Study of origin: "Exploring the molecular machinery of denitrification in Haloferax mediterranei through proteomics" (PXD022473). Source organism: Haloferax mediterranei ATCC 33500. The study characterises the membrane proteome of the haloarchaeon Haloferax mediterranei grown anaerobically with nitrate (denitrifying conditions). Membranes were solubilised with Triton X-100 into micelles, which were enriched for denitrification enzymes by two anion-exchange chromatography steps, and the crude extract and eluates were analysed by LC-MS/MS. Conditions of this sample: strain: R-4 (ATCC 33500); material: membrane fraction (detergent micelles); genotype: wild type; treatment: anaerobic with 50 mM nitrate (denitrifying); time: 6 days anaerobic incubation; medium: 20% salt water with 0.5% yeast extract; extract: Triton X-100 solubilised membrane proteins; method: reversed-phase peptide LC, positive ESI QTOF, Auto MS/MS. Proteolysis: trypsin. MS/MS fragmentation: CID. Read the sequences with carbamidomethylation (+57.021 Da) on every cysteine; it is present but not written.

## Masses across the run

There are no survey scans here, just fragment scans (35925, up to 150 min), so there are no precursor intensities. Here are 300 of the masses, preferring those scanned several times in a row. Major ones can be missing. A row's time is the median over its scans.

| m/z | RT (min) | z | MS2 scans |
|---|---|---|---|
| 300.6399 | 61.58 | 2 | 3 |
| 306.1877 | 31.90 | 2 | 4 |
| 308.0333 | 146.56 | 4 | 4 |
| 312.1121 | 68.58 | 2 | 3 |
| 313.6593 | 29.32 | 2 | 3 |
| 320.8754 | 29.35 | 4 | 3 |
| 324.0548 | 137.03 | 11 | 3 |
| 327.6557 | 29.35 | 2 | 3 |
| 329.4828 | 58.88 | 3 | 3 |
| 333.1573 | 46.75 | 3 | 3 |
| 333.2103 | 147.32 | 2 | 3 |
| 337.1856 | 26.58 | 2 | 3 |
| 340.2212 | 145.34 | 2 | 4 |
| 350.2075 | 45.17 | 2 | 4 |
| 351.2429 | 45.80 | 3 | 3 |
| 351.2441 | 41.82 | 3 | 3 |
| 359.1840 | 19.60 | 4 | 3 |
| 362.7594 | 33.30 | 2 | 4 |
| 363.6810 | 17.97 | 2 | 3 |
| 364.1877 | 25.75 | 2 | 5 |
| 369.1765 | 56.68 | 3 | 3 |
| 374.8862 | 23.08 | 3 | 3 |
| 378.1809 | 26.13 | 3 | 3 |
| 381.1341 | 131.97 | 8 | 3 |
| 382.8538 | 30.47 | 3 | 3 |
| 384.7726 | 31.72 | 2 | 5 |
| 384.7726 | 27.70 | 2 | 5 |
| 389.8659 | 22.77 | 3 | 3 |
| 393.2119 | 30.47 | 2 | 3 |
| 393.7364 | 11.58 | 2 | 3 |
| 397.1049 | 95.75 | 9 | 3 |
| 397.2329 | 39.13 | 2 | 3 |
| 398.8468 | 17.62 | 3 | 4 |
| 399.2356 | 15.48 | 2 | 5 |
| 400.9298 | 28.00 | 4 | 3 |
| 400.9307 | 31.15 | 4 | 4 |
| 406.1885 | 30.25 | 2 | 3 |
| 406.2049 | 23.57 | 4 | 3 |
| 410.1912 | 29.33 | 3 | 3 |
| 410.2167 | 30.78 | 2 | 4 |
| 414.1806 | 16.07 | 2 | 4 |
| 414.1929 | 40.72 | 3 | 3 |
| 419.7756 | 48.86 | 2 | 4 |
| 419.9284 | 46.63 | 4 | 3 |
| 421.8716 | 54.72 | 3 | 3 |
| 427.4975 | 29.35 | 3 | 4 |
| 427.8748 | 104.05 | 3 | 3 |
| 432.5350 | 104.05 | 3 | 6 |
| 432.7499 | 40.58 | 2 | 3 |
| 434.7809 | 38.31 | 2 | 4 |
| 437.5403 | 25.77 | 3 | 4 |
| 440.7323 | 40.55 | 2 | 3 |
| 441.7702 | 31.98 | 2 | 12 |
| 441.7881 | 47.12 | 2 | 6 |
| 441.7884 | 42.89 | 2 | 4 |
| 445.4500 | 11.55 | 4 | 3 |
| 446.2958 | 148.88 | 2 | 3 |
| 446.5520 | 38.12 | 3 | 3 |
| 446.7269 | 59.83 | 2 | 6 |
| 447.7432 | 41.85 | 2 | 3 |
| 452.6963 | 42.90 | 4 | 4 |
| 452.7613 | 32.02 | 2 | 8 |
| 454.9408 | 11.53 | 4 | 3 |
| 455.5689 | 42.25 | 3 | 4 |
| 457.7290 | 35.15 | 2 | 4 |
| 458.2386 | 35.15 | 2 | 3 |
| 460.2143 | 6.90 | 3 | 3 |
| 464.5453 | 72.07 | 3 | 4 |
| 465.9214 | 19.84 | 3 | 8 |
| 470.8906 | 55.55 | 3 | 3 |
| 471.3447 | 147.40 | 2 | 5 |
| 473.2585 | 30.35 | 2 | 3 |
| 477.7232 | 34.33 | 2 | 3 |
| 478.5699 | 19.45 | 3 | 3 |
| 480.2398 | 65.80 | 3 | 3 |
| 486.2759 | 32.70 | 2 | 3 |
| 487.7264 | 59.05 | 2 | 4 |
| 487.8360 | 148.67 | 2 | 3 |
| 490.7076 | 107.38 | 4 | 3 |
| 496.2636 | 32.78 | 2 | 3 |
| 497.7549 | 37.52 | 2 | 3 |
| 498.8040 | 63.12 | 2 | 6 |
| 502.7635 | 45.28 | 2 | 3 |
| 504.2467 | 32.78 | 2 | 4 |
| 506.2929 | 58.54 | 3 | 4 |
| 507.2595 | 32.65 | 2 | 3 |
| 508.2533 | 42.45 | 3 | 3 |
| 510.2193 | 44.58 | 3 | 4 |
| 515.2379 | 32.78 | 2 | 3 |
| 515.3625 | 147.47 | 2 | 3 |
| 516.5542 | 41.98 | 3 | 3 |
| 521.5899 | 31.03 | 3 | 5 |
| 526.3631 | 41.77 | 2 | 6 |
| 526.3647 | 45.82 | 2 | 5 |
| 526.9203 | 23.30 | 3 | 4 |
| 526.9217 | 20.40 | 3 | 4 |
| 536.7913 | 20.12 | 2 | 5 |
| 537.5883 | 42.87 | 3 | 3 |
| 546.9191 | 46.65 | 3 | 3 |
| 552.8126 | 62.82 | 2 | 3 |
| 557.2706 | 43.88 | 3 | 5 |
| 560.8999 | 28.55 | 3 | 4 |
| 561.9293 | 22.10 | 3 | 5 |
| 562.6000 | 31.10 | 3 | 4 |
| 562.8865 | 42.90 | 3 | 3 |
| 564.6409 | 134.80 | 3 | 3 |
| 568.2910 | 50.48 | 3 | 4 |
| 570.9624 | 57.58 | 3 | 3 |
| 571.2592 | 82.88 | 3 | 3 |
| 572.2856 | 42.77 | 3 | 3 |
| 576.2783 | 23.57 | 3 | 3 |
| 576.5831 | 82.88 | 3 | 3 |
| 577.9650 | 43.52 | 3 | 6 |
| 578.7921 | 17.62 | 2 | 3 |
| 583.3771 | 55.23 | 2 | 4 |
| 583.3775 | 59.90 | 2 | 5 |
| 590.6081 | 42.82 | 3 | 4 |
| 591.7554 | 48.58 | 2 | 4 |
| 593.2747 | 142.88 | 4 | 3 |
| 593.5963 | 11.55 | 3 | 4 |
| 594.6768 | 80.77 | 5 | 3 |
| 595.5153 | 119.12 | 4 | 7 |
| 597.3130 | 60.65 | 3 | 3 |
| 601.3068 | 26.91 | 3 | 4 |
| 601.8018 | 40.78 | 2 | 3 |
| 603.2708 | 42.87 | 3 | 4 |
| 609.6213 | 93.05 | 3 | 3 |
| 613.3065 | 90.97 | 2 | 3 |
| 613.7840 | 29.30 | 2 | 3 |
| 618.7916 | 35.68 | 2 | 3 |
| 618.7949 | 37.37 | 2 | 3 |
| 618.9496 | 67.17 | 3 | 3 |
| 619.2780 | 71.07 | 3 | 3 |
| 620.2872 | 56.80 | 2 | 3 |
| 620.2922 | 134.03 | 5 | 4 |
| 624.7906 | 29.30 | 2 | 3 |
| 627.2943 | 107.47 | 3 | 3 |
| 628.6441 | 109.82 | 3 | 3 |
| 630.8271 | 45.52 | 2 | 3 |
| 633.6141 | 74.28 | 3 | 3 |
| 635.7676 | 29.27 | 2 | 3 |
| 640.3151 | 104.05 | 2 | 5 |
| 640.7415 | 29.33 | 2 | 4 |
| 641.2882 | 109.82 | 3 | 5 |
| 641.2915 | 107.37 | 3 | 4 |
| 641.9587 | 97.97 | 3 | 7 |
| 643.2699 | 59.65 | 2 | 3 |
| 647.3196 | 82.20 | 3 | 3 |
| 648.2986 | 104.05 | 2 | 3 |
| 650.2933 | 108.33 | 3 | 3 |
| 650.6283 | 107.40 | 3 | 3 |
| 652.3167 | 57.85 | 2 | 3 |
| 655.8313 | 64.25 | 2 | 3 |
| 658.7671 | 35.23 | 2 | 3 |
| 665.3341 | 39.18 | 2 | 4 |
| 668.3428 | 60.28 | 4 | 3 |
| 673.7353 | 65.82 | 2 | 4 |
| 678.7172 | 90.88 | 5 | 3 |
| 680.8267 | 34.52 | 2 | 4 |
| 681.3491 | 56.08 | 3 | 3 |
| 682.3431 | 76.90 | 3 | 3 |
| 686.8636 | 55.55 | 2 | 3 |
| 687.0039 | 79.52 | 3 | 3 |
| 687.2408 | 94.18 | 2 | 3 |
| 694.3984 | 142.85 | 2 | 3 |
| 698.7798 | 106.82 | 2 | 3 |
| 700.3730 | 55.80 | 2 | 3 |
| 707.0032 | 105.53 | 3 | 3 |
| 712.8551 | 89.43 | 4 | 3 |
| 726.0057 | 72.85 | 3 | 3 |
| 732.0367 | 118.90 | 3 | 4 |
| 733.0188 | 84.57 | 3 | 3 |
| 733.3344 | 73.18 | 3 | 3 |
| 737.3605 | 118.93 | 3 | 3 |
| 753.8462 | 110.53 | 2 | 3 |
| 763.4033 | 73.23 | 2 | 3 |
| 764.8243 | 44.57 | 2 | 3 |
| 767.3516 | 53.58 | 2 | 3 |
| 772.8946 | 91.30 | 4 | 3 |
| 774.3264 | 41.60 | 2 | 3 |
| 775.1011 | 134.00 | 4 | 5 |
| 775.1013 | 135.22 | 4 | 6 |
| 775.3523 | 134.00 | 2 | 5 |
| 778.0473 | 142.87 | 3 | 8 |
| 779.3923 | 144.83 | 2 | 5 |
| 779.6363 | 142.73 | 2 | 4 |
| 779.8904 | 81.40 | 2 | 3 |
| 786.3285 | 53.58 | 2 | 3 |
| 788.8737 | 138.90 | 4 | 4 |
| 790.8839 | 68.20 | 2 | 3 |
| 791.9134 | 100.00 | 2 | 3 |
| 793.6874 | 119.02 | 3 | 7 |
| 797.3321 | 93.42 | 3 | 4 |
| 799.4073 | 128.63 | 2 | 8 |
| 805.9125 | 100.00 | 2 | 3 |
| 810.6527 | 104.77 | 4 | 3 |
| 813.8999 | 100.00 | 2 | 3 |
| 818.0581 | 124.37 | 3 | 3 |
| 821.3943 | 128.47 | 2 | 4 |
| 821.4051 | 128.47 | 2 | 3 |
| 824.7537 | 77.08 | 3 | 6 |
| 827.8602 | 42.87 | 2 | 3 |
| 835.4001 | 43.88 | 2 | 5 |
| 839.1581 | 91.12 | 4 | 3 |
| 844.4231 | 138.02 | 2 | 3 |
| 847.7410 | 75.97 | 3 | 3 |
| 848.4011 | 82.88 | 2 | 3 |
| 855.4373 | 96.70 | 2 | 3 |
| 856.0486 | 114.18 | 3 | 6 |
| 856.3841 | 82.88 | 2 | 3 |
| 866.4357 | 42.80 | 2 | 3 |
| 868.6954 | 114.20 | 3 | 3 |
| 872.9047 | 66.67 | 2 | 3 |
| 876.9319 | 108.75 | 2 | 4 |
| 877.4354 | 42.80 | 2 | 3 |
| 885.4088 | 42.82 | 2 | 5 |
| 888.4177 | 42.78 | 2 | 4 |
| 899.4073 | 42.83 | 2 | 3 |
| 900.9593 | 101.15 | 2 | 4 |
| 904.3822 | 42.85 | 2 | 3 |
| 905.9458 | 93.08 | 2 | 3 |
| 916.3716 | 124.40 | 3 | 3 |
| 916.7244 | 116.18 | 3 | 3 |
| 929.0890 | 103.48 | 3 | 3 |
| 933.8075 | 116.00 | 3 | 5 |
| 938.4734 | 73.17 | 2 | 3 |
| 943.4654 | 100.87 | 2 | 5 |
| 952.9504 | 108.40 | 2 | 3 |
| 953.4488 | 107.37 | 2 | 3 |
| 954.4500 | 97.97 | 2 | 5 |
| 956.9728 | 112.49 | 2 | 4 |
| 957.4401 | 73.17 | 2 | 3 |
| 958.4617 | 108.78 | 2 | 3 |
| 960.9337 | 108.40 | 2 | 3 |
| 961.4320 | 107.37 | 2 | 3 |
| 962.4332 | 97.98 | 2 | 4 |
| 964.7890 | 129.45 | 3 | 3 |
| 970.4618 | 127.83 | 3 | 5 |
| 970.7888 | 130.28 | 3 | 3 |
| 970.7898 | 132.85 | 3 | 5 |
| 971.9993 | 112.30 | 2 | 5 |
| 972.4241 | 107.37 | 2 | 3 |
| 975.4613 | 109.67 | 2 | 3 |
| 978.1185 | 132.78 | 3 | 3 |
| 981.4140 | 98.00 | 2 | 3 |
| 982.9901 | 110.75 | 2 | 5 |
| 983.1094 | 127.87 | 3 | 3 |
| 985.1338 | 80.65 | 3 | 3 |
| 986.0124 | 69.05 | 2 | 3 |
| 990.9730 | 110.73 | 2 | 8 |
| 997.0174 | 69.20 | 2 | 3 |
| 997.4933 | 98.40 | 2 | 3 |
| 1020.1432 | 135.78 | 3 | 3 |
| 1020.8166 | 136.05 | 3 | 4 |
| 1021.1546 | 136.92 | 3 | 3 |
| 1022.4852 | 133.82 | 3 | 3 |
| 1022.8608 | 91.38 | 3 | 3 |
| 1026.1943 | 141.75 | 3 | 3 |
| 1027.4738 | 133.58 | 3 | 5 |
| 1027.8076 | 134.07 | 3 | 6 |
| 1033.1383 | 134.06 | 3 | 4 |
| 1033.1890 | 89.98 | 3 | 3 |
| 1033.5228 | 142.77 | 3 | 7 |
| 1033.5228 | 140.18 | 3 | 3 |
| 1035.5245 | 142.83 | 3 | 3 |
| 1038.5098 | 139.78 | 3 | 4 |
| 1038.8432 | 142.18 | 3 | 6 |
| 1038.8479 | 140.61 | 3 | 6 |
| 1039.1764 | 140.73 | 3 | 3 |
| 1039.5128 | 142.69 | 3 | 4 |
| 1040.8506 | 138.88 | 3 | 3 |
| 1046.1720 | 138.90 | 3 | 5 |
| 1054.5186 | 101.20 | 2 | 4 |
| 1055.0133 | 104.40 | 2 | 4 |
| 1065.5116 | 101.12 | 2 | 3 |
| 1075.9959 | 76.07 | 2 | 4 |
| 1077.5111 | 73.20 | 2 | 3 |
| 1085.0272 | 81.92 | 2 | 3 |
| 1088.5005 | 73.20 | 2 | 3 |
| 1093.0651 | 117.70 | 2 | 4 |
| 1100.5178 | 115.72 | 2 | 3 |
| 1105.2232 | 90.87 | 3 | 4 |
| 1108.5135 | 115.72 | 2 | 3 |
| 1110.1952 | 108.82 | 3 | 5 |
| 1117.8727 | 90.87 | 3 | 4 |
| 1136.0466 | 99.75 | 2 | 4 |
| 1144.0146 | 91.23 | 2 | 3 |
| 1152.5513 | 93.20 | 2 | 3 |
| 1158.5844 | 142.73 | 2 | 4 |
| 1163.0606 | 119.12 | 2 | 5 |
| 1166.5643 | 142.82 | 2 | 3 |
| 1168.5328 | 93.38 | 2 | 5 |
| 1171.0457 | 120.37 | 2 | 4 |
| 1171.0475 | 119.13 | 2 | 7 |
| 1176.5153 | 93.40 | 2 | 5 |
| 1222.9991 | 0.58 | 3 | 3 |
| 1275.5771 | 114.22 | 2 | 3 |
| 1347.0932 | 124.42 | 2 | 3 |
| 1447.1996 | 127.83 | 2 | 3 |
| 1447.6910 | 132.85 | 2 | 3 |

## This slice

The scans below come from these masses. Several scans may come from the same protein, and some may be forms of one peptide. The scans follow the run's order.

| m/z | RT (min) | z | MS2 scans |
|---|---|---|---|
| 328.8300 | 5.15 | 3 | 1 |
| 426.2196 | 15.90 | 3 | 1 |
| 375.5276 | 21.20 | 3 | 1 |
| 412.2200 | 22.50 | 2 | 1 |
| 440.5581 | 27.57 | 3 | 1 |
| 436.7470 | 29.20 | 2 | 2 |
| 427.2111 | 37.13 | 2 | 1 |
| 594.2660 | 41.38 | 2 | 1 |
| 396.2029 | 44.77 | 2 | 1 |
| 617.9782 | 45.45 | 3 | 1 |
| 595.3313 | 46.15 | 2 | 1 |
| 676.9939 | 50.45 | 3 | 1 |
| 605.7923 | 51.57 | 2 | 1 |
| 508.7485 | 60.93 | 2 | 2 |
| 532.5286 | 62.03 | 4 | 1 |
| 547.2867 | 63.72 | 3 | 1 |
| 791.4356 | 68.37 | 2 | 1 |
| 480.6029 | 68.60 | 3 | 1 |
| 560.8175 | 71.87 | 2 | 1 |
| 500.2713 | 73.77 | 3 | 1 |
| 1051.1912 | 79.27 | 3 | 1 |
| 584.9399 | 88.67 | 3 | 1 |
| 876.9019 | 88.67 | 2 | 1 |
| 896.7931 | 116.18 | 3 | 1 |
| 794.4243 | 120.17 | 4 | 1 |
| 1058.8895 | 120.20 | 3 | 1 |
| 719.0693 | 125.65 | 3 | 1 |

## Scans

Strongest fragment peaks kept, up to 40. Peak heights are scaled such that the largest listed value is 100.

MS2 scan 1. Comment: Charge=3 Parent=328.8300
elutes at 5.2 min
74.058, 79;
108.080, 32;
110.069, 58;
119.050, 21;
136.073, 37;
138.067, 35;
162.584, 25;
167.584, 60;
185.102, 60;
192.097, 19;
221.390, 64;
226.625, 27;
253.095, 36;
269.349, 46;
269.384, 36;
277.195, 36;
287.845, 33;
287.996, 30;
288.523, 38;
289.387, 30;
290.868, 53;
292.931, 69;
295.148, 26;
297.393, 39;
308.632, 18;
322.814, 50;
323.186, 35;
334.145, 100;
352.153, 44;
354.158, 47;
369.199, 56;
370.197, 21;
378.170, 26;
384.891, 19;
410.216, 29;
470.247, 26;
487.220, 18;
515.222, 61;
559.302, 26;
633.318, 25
Fragment assignments: 369.199 y3 +GHR, 185.102 y3 2+, 470.247 y4 +T, 633.318 y5 +Y, 253.095 b2 +HD, 515.222 b4 +VY, 295.148 y2-NH3, 226.625 y4-H2O 2+, 334.145 b3-H2O, 110.069 imm. H
Candidate peptides:
1. HDVYTGHR | 0.90
Source protein: Dihydrolipoamide dehydrogenase (pdhD, I3RBH1)

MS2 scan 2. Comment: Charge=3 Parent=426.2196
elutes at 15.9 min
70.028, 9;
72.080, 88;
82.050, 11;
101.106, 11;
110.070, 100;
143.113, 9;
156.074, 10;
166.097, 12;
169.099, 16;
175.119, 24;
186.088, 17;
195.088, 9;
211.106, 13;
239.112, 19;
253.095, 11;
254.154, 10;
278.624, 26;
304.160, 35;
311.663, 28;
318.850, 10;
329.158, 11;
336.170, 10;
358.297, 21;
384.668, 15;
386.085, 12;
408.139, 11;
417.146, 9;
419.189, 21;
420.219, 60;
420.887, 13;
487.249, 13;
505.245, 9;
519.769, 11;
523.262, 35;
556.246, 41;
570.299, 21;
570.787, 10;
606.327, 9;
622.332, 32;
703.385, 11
Fragment assignments: 175.119 y1 +R, 304.160 y2 +E, 419.189 y3 +D, 556.246 y4 +H, 278.624 y4 2+, 519.769 y9 2+, 570.299 y10 2+ +T, 239.112 b2 +HT, 523.262 b5 +VAN, 622.332 b6 +V, 311.663 b6 2+, 487.249 b9 2+ +VHD, 505.245 b5-H2O, 703.385 b7-H2O, 420.219 prec-H2O 3+, 186.088 int(AN), 72.080 imm. V, 110.070 imm. H
Candidate peptides:
1. HTVANVVHDER | 0.99
Source protein: Dihydrolipoamide dehydrogenase (pdhD, I3RBH1)

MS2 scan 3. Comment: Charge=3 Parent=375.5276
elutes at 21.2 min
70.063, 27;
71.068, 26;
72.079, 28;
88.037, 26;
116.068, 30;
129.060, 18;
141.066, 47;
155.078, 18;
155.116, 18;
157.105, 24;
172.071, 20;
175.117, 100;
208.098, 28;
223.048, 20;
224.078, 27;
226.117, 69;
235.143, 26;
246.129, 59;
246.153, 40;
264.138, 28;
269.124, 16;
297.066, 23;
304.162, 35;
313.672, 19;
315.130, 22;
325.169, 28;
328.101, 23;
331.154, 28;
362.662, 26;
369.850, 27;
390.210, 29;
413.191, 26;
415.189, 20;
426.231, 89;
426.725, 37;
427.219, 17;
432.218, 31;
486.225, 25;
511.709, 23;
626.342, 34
Fragment assignments: 175.117 y1 +R, 390.210 y4 +GAS, 264.138 y5 2+ +H, 626.342 y6 +V, 313.672 y6 2+, 426.231 y8 2+ +PQ, 432.218 b8 2+, 246.129 a2, 369.850 prec-NH3 3+, 70.063 imm. P, 72.079 imm. V
Candidate peptides:
1. CIPQVHGASR | 0.99
Source protein: Histidine ammonia-lyase (hutH, I3R9R6)

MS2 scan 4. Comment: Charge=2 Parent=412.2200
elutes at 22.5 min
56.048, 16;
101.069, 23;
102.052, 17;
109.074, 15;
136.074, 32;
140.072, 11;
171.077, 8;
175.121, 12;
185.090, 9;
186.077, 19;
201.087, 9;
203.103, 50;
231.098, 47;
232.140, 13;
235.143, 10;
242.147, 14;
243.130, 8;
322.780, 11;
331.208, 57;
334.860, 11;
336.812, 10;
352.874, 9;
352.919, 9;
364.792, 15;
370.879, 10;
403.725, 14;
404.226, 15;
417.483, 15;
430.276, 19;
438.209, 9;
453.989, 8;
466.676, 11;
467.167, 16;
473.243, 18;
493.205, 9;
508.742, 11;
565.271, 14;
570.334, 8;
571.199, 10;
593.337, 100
Fragment assignments: 175.121 y1 +R, 232.140 y2 +G, 331.208 y3 +V, 430.276 y4 +V, 593.337 y5 +Y, 231.098 b2 +TE, 203.103 a2, 136.074 imm. Y
Candidate peptides:
1. TEYVVGR | 0.99
Source protein: Dihydrolipoamide dehydrogenase (pdhD, I3RBH1)

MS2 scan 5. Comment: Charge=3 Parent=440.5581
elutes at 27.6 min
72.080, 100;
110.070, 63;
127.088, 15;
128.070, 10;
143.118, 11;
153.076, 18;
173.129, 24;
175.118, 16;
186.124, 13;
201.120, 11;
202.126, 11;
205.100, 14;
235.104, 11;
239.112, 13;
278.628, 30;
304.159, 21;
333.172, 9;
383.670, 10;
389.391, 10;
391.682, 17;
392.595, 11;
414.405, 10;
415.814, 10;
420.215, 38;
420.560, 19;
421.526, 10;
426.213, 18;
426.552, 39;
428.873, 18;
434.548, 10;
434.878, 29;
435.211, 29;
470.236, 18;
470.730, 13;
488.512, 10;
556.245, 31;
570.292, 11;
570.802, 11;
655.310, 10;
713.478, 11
Against scan 2, this peptide measures about 43.02 Da heavier. The peaks in common include that scan's y1, y2, y4, y4 2+ and y10 2+. Shifted by that mass, divided by the ion's charge: that scan's b6 2+ to 333.172.
Fragment assignments: 175.118 y1 +R, 304.159 y2 +E, 556.245 y4 +HD, 278.628 y4 2+, 655.310 y5 +V, 470.236 y8 2+ +ANV, 570.292 y10 2+ +TV, 333.172 b6 2+, 153.076 a1, 434.548 prec-H2O 3+, 434.878 prec-NH3 3+, 72.080 imm. V, 110.070 imm. H, 435.211 prec-NH3 3+ M+1
Candidate peptides:
1. [Carbamyl]-HTVANVVHDER | 0.55
Source protein: Dihydrolipoamide dehydrogenase (pdhD, I3RBH1), if the peptide is right

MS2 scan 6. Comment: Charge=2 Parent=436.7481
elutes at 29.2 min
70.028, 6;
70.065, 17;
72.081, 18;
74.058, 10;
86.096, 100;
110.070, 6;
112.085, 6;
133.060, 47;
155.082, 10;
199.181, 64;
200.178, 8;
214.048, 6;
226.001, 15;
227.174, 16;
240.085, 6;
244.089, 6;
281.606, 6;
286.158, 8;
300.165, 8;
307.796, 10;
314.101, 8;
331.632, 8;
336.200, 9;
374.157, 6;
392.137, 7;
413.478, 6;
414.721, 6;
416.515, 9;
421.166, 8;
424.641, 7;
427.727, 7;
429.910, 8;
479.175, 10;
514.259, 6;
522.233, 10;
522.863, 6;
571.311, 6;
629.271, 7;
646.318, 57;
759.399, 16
Fragment assignments: 133.060 y1 +N, 759.399 y6, 244.089 y2-H2O, 86.096 imm. L/I
Candidate peptides:
1. LDRILEN | 0.25
Source protein: DNA gyrase subunit B (gyrB, I3R526), if the peptide is right

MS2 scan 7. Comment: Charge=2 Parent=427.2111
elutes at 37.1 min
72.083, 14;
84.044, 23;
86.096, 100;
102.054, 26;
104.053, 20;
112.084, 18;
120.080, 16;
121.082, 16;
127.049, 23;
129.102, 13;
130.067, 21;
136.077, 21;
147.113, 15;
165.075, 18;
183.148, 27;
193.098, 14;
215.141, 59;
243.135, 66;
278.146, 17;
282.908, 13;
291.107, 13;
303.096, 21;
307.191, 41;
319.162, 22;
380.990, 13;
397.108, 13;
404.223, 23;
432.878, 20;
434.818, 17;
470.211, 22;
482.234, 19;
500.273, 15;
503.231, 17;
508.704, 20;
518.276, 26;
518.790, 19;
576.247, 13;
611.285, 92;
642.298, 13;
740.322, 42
Fragment assignments: 147.113 y1 +K, 482.234 y4 +GFM, 611.285 y5 +E, 740.322 y6 +E, 243.135 b2 +LE, 129.102 y1-H2O, 215.141 a2, 84.044 imm. E-H2O, 86.096 imm. L/I, 102.054 imm. E, 104.053 imm. M, 120.080 imm. F
Candidate peptides:
1. LEEGFMK | 0.90
Source protein: Dihydrolipoamide dehydrogenase (pdhD, I3RBH1)

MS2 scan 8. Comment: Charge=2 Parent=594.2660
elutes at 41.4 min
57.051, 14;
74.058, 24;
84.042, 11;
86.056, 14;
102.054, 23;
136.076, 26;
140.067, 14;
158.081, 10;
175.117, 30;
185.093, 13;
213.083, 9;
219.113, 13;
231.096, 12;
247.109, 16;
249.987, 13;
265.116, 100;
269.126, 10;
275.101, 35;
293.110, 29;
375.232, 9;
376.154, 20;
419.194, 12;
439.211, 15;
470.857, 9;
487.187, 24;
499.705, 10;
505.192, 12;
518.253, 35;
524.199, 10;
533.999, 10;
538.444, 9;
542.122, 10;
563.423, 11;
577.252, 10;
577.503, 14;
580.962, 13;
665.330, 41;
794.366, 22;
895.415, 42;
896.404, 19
Fragment assignments: 175.117 y1 +R, 419.194 y3 +DE, 518.253 y4 +V, 665.330 y5 +F, 794.366 y6 +E, 895.415 y7 +T, 293.110 b2 +EY, 439.211 y7-H2O 2+, 275.101 b2-H2O, 376.154 b3-H2O, 505.192 b4-H2O, 102.054 a1, 265.116 a2, 231.096 int(TE), 74.058 imm. T, 136.076 imm. Y
Candidate peptides:
1. EYTEFVDER | 0.99
Source protein: Dihydrolipoamide dehydrogenase (pdhD, I3RBH1)

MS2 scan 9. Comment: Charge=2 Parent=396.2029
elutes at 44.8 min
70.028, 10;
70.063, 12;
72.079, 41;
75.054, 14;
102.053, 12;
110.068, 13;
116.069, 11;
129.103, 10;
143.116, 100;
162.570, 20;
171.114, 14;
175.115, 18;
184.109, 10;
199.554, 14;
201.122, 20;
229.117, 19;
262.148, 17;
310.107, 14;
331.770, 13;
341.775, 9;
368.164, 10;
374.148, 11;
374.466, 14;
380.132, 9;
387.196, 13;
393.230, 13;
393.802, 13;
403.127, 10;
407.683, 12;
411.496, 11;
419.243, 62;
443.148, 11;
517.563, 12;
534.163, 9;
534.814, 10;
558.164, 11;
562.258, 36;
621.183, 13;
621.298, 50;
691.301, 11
Fragment assignments: 419.243 y3 +PFR, 621.298 y5 +SD, 171.114 b2 +GI, 143.116 a2, 387.196 prec-H2O 2+, 70.063 imm. P
Candidate peptides:
1. GISDPFR | 0.65
Source protein: Histidine ammonia-lyase (hutH, I3R9R6), if the peptide is right

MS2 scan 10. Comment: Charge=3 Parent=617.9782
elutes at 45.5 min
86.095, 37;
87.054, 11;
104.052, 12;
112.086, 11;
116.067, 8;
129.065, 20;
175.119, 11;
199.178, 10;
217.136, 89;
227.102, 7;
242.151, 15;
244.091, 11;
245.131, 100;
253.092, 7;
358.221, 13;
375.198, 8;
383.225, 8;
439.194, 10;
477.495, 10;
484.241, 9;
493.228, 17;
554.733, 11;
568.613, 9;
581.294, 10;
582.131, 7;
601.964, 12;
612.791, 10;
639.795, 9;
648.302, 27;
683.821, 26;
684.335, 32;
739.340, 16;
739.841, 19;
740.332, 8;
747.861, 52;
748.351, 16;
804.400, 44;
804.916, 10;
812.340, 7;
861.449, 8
Fragment assignments: 175.119 y1 +R, 375.198 y3 +AE, 612.791 y11 2+, 648.302 y12 2+ +A, 683.821 y13 2+ +A, 747.861 y14 2+ +Q, 804.400 y15 2+ +I, 245.131 b2 +ML, 358.221 b3 +I, 639.795 y12-NH3 2+, 739.340 y14-NH3 2+, 217.136 a2, 242.151 int(IQ), 244.091 int(QD), 86.095 imm. L/I, 87.054 imm. N, 104.052 imm. M, 112.086 imm. R-NH3, 739.841 y14-NH3 2+ M+1
Candidate peptides:
1. MLIQAANAANHVQDAER | 0.90
Source protein: Dihydrolipoamide dehydrogenase (pdhD, I3RBH1)

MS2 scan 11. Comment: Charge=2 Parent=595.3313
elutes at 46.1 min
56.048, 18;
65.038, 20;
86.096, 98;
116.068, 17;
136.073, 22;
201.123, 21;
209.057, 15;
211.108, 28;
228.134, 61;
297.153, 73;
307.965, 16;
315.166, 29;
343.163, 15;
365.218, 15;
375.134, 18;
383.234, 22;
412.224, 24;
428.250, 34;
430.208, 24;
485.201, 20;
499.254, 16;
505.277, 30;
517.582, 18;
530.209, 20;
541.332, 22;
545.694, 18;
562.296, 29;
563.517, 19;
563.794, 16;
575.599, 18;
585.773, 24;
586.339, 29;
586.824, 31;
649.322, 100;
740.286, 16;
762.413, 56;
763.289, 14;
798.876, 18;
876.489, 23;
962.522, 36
Fragment assignments: 505.277 y5, 562.296 y6 +G, 649.322 y7 +S, 762.413 y8 +L, 962.522 y10 +SL, 228.134 b2 +LN, 315.166 b3 +S, 428.250 b4 +L, 541.332 b5 +L, 211.108 b2-NH3, 297.153 b3-H2O, 586.824 prec-NH3 2+, 201.123 int(SL), 86.096 imm. L/I
Candidate peptides:
1. LNSLLSGSSGVR | 0.99
Source protein: Histidine ammonia-lyase (hutH, I3R9R6)

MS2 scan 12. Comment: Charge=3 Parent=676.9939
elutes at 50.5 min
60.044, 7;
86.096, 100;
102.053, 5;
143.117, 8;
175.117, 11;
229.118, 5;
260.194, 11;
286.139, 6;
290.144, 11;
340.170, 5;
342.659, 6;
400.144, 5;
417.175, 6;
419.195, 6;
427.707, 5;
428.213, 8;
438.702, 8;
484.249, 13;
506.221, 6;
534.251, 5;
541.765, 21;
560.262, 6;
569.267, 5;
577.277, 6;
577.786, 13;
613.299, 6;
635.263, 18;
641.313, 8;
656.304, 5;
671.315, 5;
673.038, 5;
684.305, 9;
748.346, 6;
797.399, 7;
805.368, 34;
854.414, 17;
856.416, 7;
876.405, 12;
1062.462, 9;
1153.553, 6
Fragment assignments: 175.117 y1 +R, 290.144 y2 +D, 506.221 y4 +TD, 635.263 y5 +E, 748.346 y6 +I, 805.368 y7 +G, 876.405 y8 +A, 438.702 y8 2+, 1062.462 y10 +DA, 684.305 b6, 342.659 b6 2+, 797.399 b7 +L, 854.414 b8 +G, 427.707 b8 2+, 484.249 b9 2+ +I, 541.765 b10 2+ +D, 1153.553 b11 +A, 577.277 b11 2+, 641.313 b13 2+ +AG, 419.195 b8-NH3 2+, 671.315 prec-NH3 3+, 229.118 int(ID), 286.139 int(GID), 60.044 imm. S, 86.096 imm. L/I, 102.053 imm. E
Candidate peptides:
1. RPNSDNLGIDAAGIETDDR | 0.99
Source protein: Dihydrolipoamide dehydrogenase (pdhD, I3RBH1)

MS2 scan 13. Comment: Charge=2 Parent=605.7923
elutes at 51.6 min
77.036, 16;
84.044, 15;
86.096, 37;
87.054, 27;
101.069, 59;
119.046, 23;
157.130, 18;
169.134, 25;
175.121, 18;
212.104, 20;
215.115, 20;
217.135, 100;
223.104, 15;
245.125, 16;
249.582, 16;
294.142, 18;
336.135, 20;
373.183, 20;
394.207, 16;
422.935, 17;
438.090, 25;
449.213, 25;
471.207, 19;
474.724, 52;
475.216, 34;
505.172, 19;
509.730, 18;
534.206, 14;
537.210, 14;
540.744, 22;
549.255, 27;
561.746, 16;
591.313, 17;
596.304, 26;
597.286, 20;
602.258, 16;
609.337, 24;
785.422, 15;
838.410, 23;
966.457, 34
Fragment assignments: 175.121 y1 +R, 609.337 y5, 838.410 y7 +ND, 966.457 y8 +Q, 549.255 y9 2+ +M, 373.183 b3 +LMQ, 602.258 b5 +ND, 591.313 y5-H2O, 474.724 y8-H2O 2+, 475.216 y8-NH3 2+, 540.744 y9-NH3 2+, 217.135 a2, 597.286 prec-NH3 2+, 84.044 imm. Q-NH3, 86.096 imm. L/I
Candidate peptides:
1. LMQNDFSSLR | 0.90
Source protein: Histidine ammonia-lyase (hutH, I3R9R6)

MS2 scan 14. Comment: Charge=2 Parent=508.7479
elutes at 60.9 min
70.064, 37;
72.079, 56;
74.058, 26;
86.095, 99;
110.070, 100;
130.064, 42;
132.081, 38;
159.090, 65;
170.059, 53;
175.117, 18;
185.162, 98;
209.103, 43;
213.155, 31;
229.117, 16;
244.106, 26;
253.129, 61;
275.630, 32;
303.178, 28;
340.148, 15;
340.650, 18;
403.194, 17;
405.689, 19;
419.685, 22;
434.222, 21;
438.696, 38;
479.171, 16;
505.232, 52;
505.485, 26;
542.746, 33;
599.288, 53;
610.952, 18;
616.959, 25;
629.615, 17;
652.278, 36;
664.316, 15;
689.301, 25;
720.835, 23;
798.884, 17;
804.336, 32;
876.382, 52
Fragment assignments: 253.129 y2 +PH, 689.301 y6, 804.336 y7 +D, 185.162 a2, 70.064 imm. P, 72.079 imm. V, 86.095 imm. L/I, 110.070 imm. H
Candidate peptides:
1. VIDFSAMPH | 0.60
Source protein: Dihydrolipoamide dehydrogenase (pdhD, I3RBH1), if the peptide is right

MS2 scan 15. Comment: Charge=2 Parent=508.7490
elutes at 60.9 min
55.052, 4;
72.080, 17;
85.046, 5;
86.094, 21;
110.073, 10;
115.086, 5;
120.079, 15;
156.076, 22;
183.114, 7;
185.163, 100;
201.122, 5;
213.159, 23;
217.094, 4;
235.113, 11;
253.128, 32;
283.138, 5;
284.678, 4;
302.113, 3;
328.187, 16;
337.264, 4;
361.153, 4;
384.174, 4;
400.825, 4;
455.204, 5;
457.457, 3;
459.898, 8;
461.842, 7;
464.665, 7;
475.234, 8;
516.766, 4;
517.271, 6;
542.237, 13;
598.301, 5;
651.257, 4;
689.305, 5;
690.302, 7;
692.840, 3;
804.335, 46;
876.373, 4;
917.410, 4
Fragment assignments: 156.076 y1 +H, 253.128 y2 +P, 384.174 y3 +M, 455.204 y4 +A, 542.237 y5 +S, 689.305 y6 +F, 804.335 y7 +D, 917.410 y8 +I, 213.159 b2 +VI, 328.187 b3 +D, 185.163 a2, 72.080 imm. V, 86.094 imm. L/I, 110.073 imm. H, 120.079 imm. F
Candidate peptides:
1. VIDFSAMPH | 0.99
Source protein: Dihydrolipoamide dehydrogenase (pdhD, I3RBH1)

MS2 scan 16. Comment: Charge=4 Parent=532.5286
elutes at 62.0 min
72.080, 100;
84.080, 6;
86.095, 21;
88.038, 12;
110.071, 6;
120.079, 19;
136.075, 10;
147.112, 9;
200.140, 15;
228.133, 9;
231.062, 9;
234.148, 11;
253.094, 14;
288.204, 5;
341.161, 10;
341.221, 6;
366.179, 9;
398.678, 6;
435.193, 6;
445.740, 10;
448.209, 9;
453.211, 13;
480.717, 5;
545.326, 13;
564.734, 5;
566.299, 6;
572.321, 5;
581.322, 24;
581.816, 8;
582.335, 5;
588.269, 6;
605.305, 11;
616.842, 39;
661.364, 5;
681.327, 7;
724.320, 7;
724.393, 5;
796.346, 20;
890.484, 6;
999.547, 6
Fragment assignments: 147.112 y1 +K, 234.148 y2 +S, 545.326 y5 +PTL, 228.133 y6 3+ +H, 890.484 y8 +HA, 445.740 y8 2+, 581.322 y11 2+ +GTI, 616.842 y12 2+ +A, 253.094 b2 +HD, 366.179 b3 +L, 453.211 b4 +S, 566.299 b5 +I, 681.327 b6 +D, 341.161 b6 2+, 796.346 b7 +D, 398.678 b7 2+, 448.209 b8 2+ +V, 572.321 y11-H2O 2+, 435.193 b4-H2O, 231.062 int(DD), 72.080 imm. V, 84.080 imm. K-NH3, 86.095 imm. L/I, 110.071 imm. H
Candidate peptides:
1. HDLSIDDVAGTIHAHPTLSK | 0.99
Source protein: Dihydrolipoamide dehydrogenase (pdhD, I3RBH1)

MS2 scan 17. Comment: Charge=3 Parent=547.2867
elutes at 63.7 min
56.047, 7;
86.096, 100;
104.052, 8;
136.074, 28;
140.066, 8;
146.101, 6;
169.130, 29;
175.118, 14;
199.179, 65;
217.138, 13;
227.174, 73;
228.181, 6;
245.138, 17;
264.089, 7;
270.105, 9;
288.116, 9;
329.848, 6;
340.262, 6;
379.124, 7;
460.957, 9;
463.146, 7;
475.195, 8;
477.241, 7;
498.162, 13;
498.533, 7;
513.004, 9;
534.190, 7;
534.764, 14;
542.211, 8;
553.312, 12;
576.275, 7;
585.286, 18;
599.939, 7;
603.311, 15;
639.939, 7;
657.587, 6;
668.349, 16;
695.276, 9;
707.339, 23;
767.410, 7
Fragment assignments: 175.118 y1 +R, 553.312 y5, 668.349 y6 +D, 767.410 y7 +V, 477.241 y9 2+ +AD, 534.764 y10 2+ +D, 585.286 y11 2+ +T, 707.339 y13 2+ +LM, 227.174 b2 +II, 340.262 b3 +L, 576.275 y11-H2O 2+, 199.179 a2, 270.105 int(TDA-H2O), 288.116 int(TDA), 86.096 imm. L/I, 104.052 imm. M
Candidate peptides:
1. IILMTDADVDGAHIR | 0.99
Source protein: DNA gyrase subunit B (gyrB, I3R526)

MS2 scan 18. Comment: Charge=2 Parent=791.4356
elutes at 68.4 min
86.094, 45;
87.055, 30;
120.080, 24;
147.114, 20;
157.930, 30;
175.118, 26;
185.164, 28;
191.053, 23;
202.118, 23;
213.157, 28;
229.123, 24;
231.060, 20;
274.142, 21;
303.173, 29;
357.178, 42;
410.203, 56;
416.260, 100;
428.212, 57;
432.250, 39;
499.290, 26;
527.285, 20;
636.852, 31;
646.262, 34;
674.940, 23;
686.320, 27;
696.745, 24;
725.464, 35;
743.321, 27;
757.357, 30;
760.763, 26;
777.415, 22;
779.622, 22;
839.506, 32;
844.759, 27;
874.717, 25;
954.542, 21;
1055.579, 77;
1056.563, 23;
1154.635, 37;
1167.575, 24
Fragment assignments: 175.118 y1 +R, 303.173 y2 +Q, 416.260 y3 +L, 725.464 y6 +PLV, 839.506 y7 +N, 954.542 y8 +D, 1055.579 y9 +T, 357.178 b3 +ELN, 428.212 b4 +A, 527.285 b5 +V, 410.203 b4-H2O, 185.164 int(LV-CO), 213.157 int(LV), 86.094 imm. L/I, 87.055 imm. N
Candidate peptides:
1. ELNAVTDNPLVLQR | 0.99
Source protein: Histidine ammonia-lyase (hutH, I3R9R6)

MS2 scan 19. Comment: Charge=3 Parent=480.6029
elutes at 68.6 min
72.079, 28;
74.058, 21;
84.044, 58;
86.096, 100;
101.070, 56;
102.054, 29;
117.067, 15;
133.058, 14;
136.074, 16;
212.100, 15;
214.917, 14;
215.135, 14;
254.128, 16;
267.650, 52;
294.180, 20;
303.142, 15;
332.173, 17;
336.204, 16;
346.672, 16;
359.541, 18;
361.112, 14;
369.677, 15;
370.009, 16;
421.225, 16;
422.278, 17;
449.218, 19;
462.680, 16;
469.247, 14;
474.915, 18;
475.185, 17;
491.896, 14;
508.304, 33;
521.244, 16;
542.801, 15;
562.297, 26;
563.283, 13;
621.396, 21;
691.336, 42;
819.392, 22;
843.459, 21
Fragment assignments: 294.180 y2 +FK, 508.304 y4 +TL, 621.396 y5 +L, 449.218 b3 +YRE, 562.297 b4 +I, 691.336 b5 +E, 819.392 b6 +Q, 303.142 b2-NH3, 421.225 a3, 84.044 imm. E-H2O, 86.096 imm. L/I, 101.070 imm. Q, 102.054 imm. E, 136.074 imm. Y
Candidate peptides:
1. YREIEQLTLFK | 0.99
Source protein: Dihydrolipoamide dehydrogenase (pdhD, I3RBH1)

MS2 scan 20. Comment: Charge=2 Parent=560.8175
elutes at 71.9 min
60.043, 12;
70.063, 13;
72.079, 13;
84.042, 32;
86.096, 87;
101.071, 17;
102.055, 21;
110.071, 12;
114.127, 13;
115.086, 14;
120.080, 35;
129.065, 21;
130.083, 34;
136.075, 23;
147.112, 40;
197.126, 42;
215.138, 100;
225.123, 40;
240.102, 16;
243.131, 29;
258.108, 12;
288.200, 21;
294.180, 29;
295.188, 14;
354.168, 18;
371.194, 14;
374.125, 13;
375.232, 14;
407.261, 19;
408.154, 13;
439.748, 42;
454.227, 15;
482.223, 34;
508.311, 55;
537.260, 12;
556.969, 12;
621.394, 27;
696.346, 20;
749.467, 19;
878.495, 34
Against scan 19, the neutral mass is about 319.17 Da lighter. The peaks in common include that scan's y2, y4 and y5. Shifted by that mass: scan 19's b4 to 243.131 (b2 here).
Fragment assignments: 147.112 y1 +K, 294.180 y2 +F, 407.261 y3 +L, 508.311 y4 +T, 621.394 y5 +L, 749.467 y6 +Q, 375.232 y6 2+, 878.495 y7 +E, 439.748 y7 2+, 243.131 b2 +EI, 225.123 b2-H2O, 354.168 b3-H2O, 482.223 b4-H2O, 696.346 b6-H2O, 102.055 a1, 215.138 a2, 258.108 int(EQ), 371.194 int(IEQ), 86.096 imm. L/I, 101.071 imm. Q, 120.080 imm. F
Candidate peptides:
1. EIEQLTLFK | 0.99
Source protein: Dihydrolipoamide dehydrogenase (pdhD, I3RBH1)

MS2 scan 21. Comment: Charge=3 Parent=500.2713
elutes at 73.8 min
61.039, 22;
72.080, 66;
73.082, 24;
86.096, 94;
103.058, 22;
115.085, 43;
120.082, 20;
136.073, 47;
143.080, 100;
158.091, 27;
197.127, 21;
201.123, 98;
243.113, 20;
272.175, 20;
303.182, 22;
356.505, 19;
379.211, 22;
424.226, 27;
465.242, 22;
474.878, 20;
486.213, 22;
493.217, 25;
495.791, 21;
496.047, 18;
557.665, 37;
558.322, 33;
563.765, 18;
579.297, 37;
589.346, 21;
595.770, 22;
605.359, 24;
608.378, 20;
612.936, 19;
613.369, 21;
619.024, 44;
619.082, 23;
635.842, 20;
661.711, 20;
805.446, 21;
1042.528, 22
Fragment assignments: 272.175 y2 +PR, 605.359 y5 +PHV, 303.182 y5 2+, 579.297 y10 2+, 635.842 y11 2+ +L, 158.091 y1-NH3, 201.123 a2, 243.113 int(NAG), 72.080 imm. V, 86.096 imm. L/I, 120.082 imm. F, 136.073 imm. Y
Candidate peptides:
1. DLLNAGFYPHVPR | 0.90
Source protein: Histidine ammonia-lyase (hutH, I3R9R6)

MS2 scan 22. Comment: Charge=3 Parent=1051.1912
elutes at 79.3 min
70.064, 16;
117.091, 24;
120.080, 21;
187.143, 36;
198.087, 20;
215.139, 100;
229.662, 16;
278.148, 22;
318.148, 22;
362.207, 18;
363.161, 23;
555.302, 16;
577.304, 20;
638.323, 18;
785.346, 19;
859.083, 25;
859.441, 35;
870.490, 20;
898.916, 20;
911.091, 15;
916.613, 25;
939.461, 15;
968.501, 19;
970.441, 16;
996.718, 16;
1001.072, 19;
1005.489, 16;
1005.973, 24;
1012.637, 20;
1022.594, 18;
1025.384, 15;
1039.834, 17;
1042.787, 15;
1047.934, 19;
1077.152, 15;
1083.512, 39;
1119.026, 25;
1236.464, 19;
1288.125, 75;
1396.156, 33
Fragment assignments: 1005.489 y18 2+, 1083.512 y20 2+ +GV, 1119.026 y21 2+ +A, 1288.125 y24 2+ +PQI, 215.139 b2 +TI, 362.207 b3 +F, 577.304 b5 +TN, 968.501 b9-H2O, 187.143 a2, 70.064 imm. P, 120.080 imm. F
Candidate peptides:
1. TIFTNPQIAGVGATGEDLEEERTEYVVGR | 0.60
Source protein: Dihydrolipoamide dehydrogenase (pdhD, I3RBH1), if the peptide is right

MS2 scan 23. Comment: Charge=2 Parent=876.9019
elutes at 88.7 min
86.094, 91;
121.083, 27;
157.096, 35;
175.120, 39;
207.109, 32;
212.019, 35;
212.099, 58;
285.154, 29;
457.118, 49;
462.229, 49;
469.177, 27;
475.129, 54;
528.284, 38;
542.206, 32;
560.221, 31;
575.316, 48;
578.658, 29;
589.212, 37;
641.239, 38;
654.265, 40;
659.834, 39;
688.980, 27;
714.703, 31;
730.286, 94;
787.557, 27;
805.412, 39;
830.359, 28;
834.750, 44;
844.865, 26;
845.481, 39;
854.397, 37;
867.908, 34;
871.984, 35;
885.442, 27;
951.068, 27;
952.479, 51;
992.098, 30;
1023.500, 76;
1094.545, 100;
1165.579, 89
Fragment assignments: 175.120 y1 +R, 462.229 y4 +ASE, 575.316 y5 +I, 805.412 y7 +TE, 952.479 y8 +F, 1023.500 y9 +A, 1094.545 y10 +A, 1165.579 y11 +A, 475.129 b4, 730.286 b7 +IAA, 457.118 b4-H2O, 641.239 b6-H2O, 867.908 prec-H2O 2+, 86.094 imm. L/I
Candidate peptides:
1. EDDDIAAAFTEIASER | 0.99
Source protein: Dihydrolipoamide dehydrogenase (pdhD, I3RBH1)

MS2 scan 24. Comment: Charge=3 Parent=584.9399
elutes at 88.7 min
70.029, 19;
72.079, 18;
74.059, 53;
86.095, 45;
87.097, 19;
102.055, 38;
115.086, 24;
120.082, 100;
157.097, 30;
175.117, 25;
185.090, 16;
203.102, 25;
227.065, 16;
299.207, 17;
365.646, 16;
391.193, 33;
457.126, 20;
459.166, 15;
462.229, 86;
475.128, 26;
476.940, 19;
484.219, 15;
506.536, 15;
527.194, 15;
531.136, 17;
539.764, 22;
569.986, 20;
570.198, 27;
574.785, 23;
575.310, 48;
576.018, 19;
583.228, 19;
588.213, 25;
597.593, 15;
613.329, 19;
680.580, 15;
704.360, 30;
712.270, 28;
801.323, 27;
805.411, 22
The same neutral mass as scan 23, in a different charge state and at about the same time. The peaks in common include that scan's b4, y1, y4, y5 and y7.
Fragment assignments: 175.117 y1 +R, 391.193 y3 +SE, 462.229 y4 +A, 575.310 y5 +I, 704.360 y6 +E, 805.411 y7 +T, 475.128 b4, 588.213 b5 +I, 801.323 b8 +AAA, 574.785 y11-NH3 2+, 227.065 b2-H2O, 570.198 b5-H2O, 712.270 b7-H2O, 102.055 a1, 74.059 imm. T, 86.095 imm. L/I, 120.082 imm. F
Candidate peptides:
1. EDDDIAAAFTEIASER | 0.99
Source protein: Dihydrolipoamide dehydrogenase (pdhD, I3RBH1)

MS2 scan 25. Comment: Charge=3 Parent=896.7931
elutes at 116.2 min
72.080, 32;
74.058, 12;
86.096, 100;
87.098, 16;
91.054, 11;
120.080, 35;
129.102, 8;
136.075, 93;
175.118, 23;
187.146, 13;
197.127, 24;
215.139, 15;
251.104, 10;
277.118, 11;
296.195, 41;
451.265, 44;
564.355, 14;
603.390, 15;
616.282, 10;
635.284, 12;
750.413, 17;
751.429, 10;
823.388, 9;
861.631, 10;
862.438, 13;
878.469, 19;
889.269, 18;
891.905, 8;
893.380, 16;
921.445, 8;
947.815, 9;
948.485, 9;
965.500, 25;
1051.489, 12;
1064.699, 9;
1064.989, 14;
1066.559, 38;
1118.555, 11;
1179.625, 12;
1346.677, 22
Fragment assignments: 175.118 y1 +R, 451.265 y3 +YL, 564.355 y4 +L, 750.413 y6 +DA, 878.469 y7 +Q, 965.500 y8 +S, 1066.559 y9 +T, 1179.625 y10 +L, 197.127 b2 +PV, 296.195 b3 +V, 603.390 b6 +PPI, 1118.555 b11, 1346.677 b13 +ID, 948.485 y8-NH3, 215.139 int(LT), 72.080 imm. V, 74.058 imm. T, 86.096 imm. L/I, 136.075 imm. Y, 87.098 imm. L/I M+1
Candidate peptides:
1. PVVPPIDGLDDIDYLTSQDALYLR | 0.90
Source protein: Dihydrolipoamide dehydrogenase (pdhD, I3RBH1)

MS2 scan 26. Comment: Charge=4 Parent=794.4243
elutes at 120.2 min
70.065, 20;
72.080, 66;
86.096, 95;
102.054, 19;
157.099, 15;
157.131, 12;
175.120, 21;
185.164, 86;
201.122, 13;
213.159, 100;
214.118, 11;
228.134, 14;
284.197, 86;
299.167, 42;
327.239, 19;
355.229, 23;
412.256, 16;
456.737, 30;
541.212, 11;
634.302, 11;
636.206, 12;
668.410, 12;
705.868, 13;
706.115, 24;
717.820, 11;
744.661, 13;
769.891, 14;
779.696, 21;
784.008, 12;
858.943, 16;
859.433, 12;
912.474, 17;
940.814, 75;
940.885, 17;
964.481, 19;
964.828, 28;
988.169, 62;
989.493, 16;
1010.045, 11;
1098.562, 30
Fragment assignments: 175.120 y1 +R, 912.474 y8, 456.737 y8 2+, 858.943 y16 2+, 1098.562 y21 2+, 940.814 y27 3+, 964.481 y28 3+ +A, 988.169 y29 3+ +A, 213.159 b2 +VL, 284.197 b3 +A, 355.229 b4 +A, 185.164 a2, 327.239 a4, 70.065 imm. P, 72.080 imm. V, 86.096 imm. L/I, 102.054 imm. E
Candidate peptides:
1. VLAAPDGEILGTHAIGYEASALLHEAVVAMR | 0.60
Source protein: Dihydrolipoamide dehydrogenase (pdhD, I3RBH1), if the peptide is right

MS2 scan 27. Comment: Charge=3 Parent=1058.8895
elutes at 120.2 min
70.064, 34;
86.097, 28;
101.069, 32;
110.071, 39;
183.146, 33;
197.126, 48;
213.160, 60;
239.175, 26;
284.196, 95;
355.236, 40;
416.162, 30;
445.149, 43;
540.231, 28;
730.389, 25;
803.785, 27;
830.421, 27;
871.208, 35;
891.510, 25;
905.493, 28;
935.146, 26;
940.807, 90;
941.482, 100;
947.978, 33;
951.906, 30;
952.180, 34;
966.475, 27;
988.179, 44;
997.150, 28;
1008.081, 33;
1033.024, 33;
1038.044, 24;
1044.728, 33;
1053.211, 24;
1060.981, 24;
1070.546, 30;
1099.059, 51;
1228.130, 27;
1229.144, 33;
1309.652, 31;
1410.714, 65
Fragment assignments: 830.421 y15 2+, 1410.714 y27 2+, 213.160 b2 +VL, 284.196 b3 +A, 355.236 b4 +A, 1053.211 prec-NH3 3+, 70.064 imm. P, 86.097 imm. L/I, 110.071 imm. H
Candidate peptides:
1. VLAAPDGEILGTHAIGYEASALLHEAVVAMR | 0.60
Source protein: Dihydrolipoamide dehydrogenase (pdhD, I3RBH1), if the peptide is right

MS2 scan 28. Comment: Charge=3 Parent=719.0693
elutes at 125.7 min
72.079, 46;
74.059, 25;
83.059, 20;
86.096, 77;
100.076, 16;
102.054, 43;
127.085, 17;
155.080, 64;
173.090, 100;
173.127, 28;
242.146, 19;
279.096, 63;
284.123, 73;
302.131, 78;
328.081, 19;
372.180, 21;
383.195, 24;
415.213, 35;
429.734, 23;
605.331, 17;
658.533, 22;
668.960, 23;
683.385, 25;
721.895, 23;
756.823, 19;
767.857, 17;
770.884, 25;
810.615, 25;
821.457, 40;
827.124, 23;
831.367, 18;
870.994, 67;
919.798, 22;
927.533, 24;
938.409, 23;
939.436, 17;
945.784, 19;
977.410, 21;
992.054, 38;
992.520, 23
Fragment assignments: 429.734 y7 2+, 821.457 y14 2+, 870.994 y15 2+ +V, 927.533 y16 2+ +I, 992.054 y17 2+ +E, 173.090 b2 +AT, 302.131 b3 +E, 415.213 b4 +I, 155.080 b2-H2O, 284.123 b3-H2O, 72.079 imm. V, 74.059 imm. T, 86.096 imm. L/I, 102.054 imm. E
Candidate peptides:
1. ATEIVSLLEEIVTPLKEDR | 0.90
Source protein: Histidine ammonia-lyase (hutH, I3R9R6)

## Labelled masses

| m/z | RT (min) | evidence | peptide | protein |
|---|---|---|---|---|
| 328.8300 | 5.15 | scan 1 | HDVYTGHR | pdhD |
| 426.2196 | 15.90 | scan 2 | HTVANVVHDER | pdhD |
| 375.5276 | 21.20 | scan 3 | CIPQVHGASR | hutH |
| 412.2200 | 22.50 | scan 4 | TEYVVGR | pdhD |
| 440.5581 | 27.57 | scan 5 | [Carbamyl]-HTVANVVHDER (uncertain) | pdhD, if the peptide is right |
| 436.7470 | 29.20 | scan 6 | LDRILEN (only a guess) | gyrB, if the peptide is right |
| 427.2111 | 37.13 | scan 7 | LEEGFMK | pdhD |
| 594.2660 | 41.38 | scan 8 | EYTEFVDER | pdhD |
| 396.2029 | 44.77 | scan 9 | GISDPFR (uncertain) | hutH, if the peptide is right |
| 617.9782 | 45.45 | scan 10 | MLIQAANAANHVQDAER | pdhD |
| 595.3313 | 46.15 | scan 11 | LNSLLSGSSGVR | hutH |
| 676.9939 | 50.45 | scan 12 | RPNSDNLGIDAAGIETDDR | pdhD |
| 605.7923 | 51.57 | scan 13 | LMQNDFSSLR | hutH |
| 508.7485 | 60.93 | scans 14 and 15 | VIDFSAMPH | pdhD |
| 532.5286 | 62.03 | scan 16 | HDLSIDDVAGTIHAHPTLSK | pdhD |
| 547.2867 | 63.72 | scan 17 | IILMTDADVDGAHIR | gyrB |
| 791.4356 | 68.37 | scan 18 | ELNAVTDNPLVLQR | hutH |
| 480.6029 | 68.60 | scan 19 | YREIEQLTLFK | pdhD |
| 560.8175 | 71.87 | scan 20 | EIEQLTLFK | pdhD |
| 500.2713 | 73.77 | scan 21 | DLLNAGFYPHVPR | hutH |
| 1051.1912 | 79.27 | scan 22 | TIFTNPQIAGVGATGEDLEEERTEYVVGR (uncertain) | pdhD, if the peptide is right |
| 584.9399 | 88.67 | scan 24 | EDDDIAAAFTEIASER | pdhD |
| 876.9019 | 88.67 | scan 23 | EDDDIAAAFTEIASER | pdhD |
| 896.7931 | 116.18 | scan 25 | PVVPPIDGLDDIDYLTSQDALYLR | pdhD |
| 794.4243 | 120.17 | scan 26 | VLAAPDGEILGTHAIGYEASALLHEAVVAMR (uncertain) | pdhD, if the peptide is right |
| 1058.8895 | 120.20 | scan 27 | VLAAPDGEILGTHAIGYEASALLHEAVVAMR (uncertain) | pdhD, if the peptide is right |
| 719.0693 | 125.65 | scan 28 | ATEIVSLLEEIVTPLKEDR | hutH |

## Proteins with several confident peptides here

- Scans 1, 2, 4, 7, 8, 10, 12, 15, 16, 19, 20, 23, 24 and 25: 13 peptides of Dihydrolipoamide dehydrogenase (pdhD, I3RBH1). These scans cover residues 50-66, 100-119, 141-164, 206-229, 266-284, 322-332, 334-342, 365-371, 385-391 and 423-442 of its 453 residues. Scans 5, 14, 22, 26 and 27 may belong here too.
- Scans 3, 11, 13, 18, 21 and 28: 6 peptides of Histidine ammonia-lyase (hutH, I3R9R6). These scans cover residues 104-115, 124-136, 290-299, 312-325 and 480-508 of its 517 residues. Scan 9 may belong here too.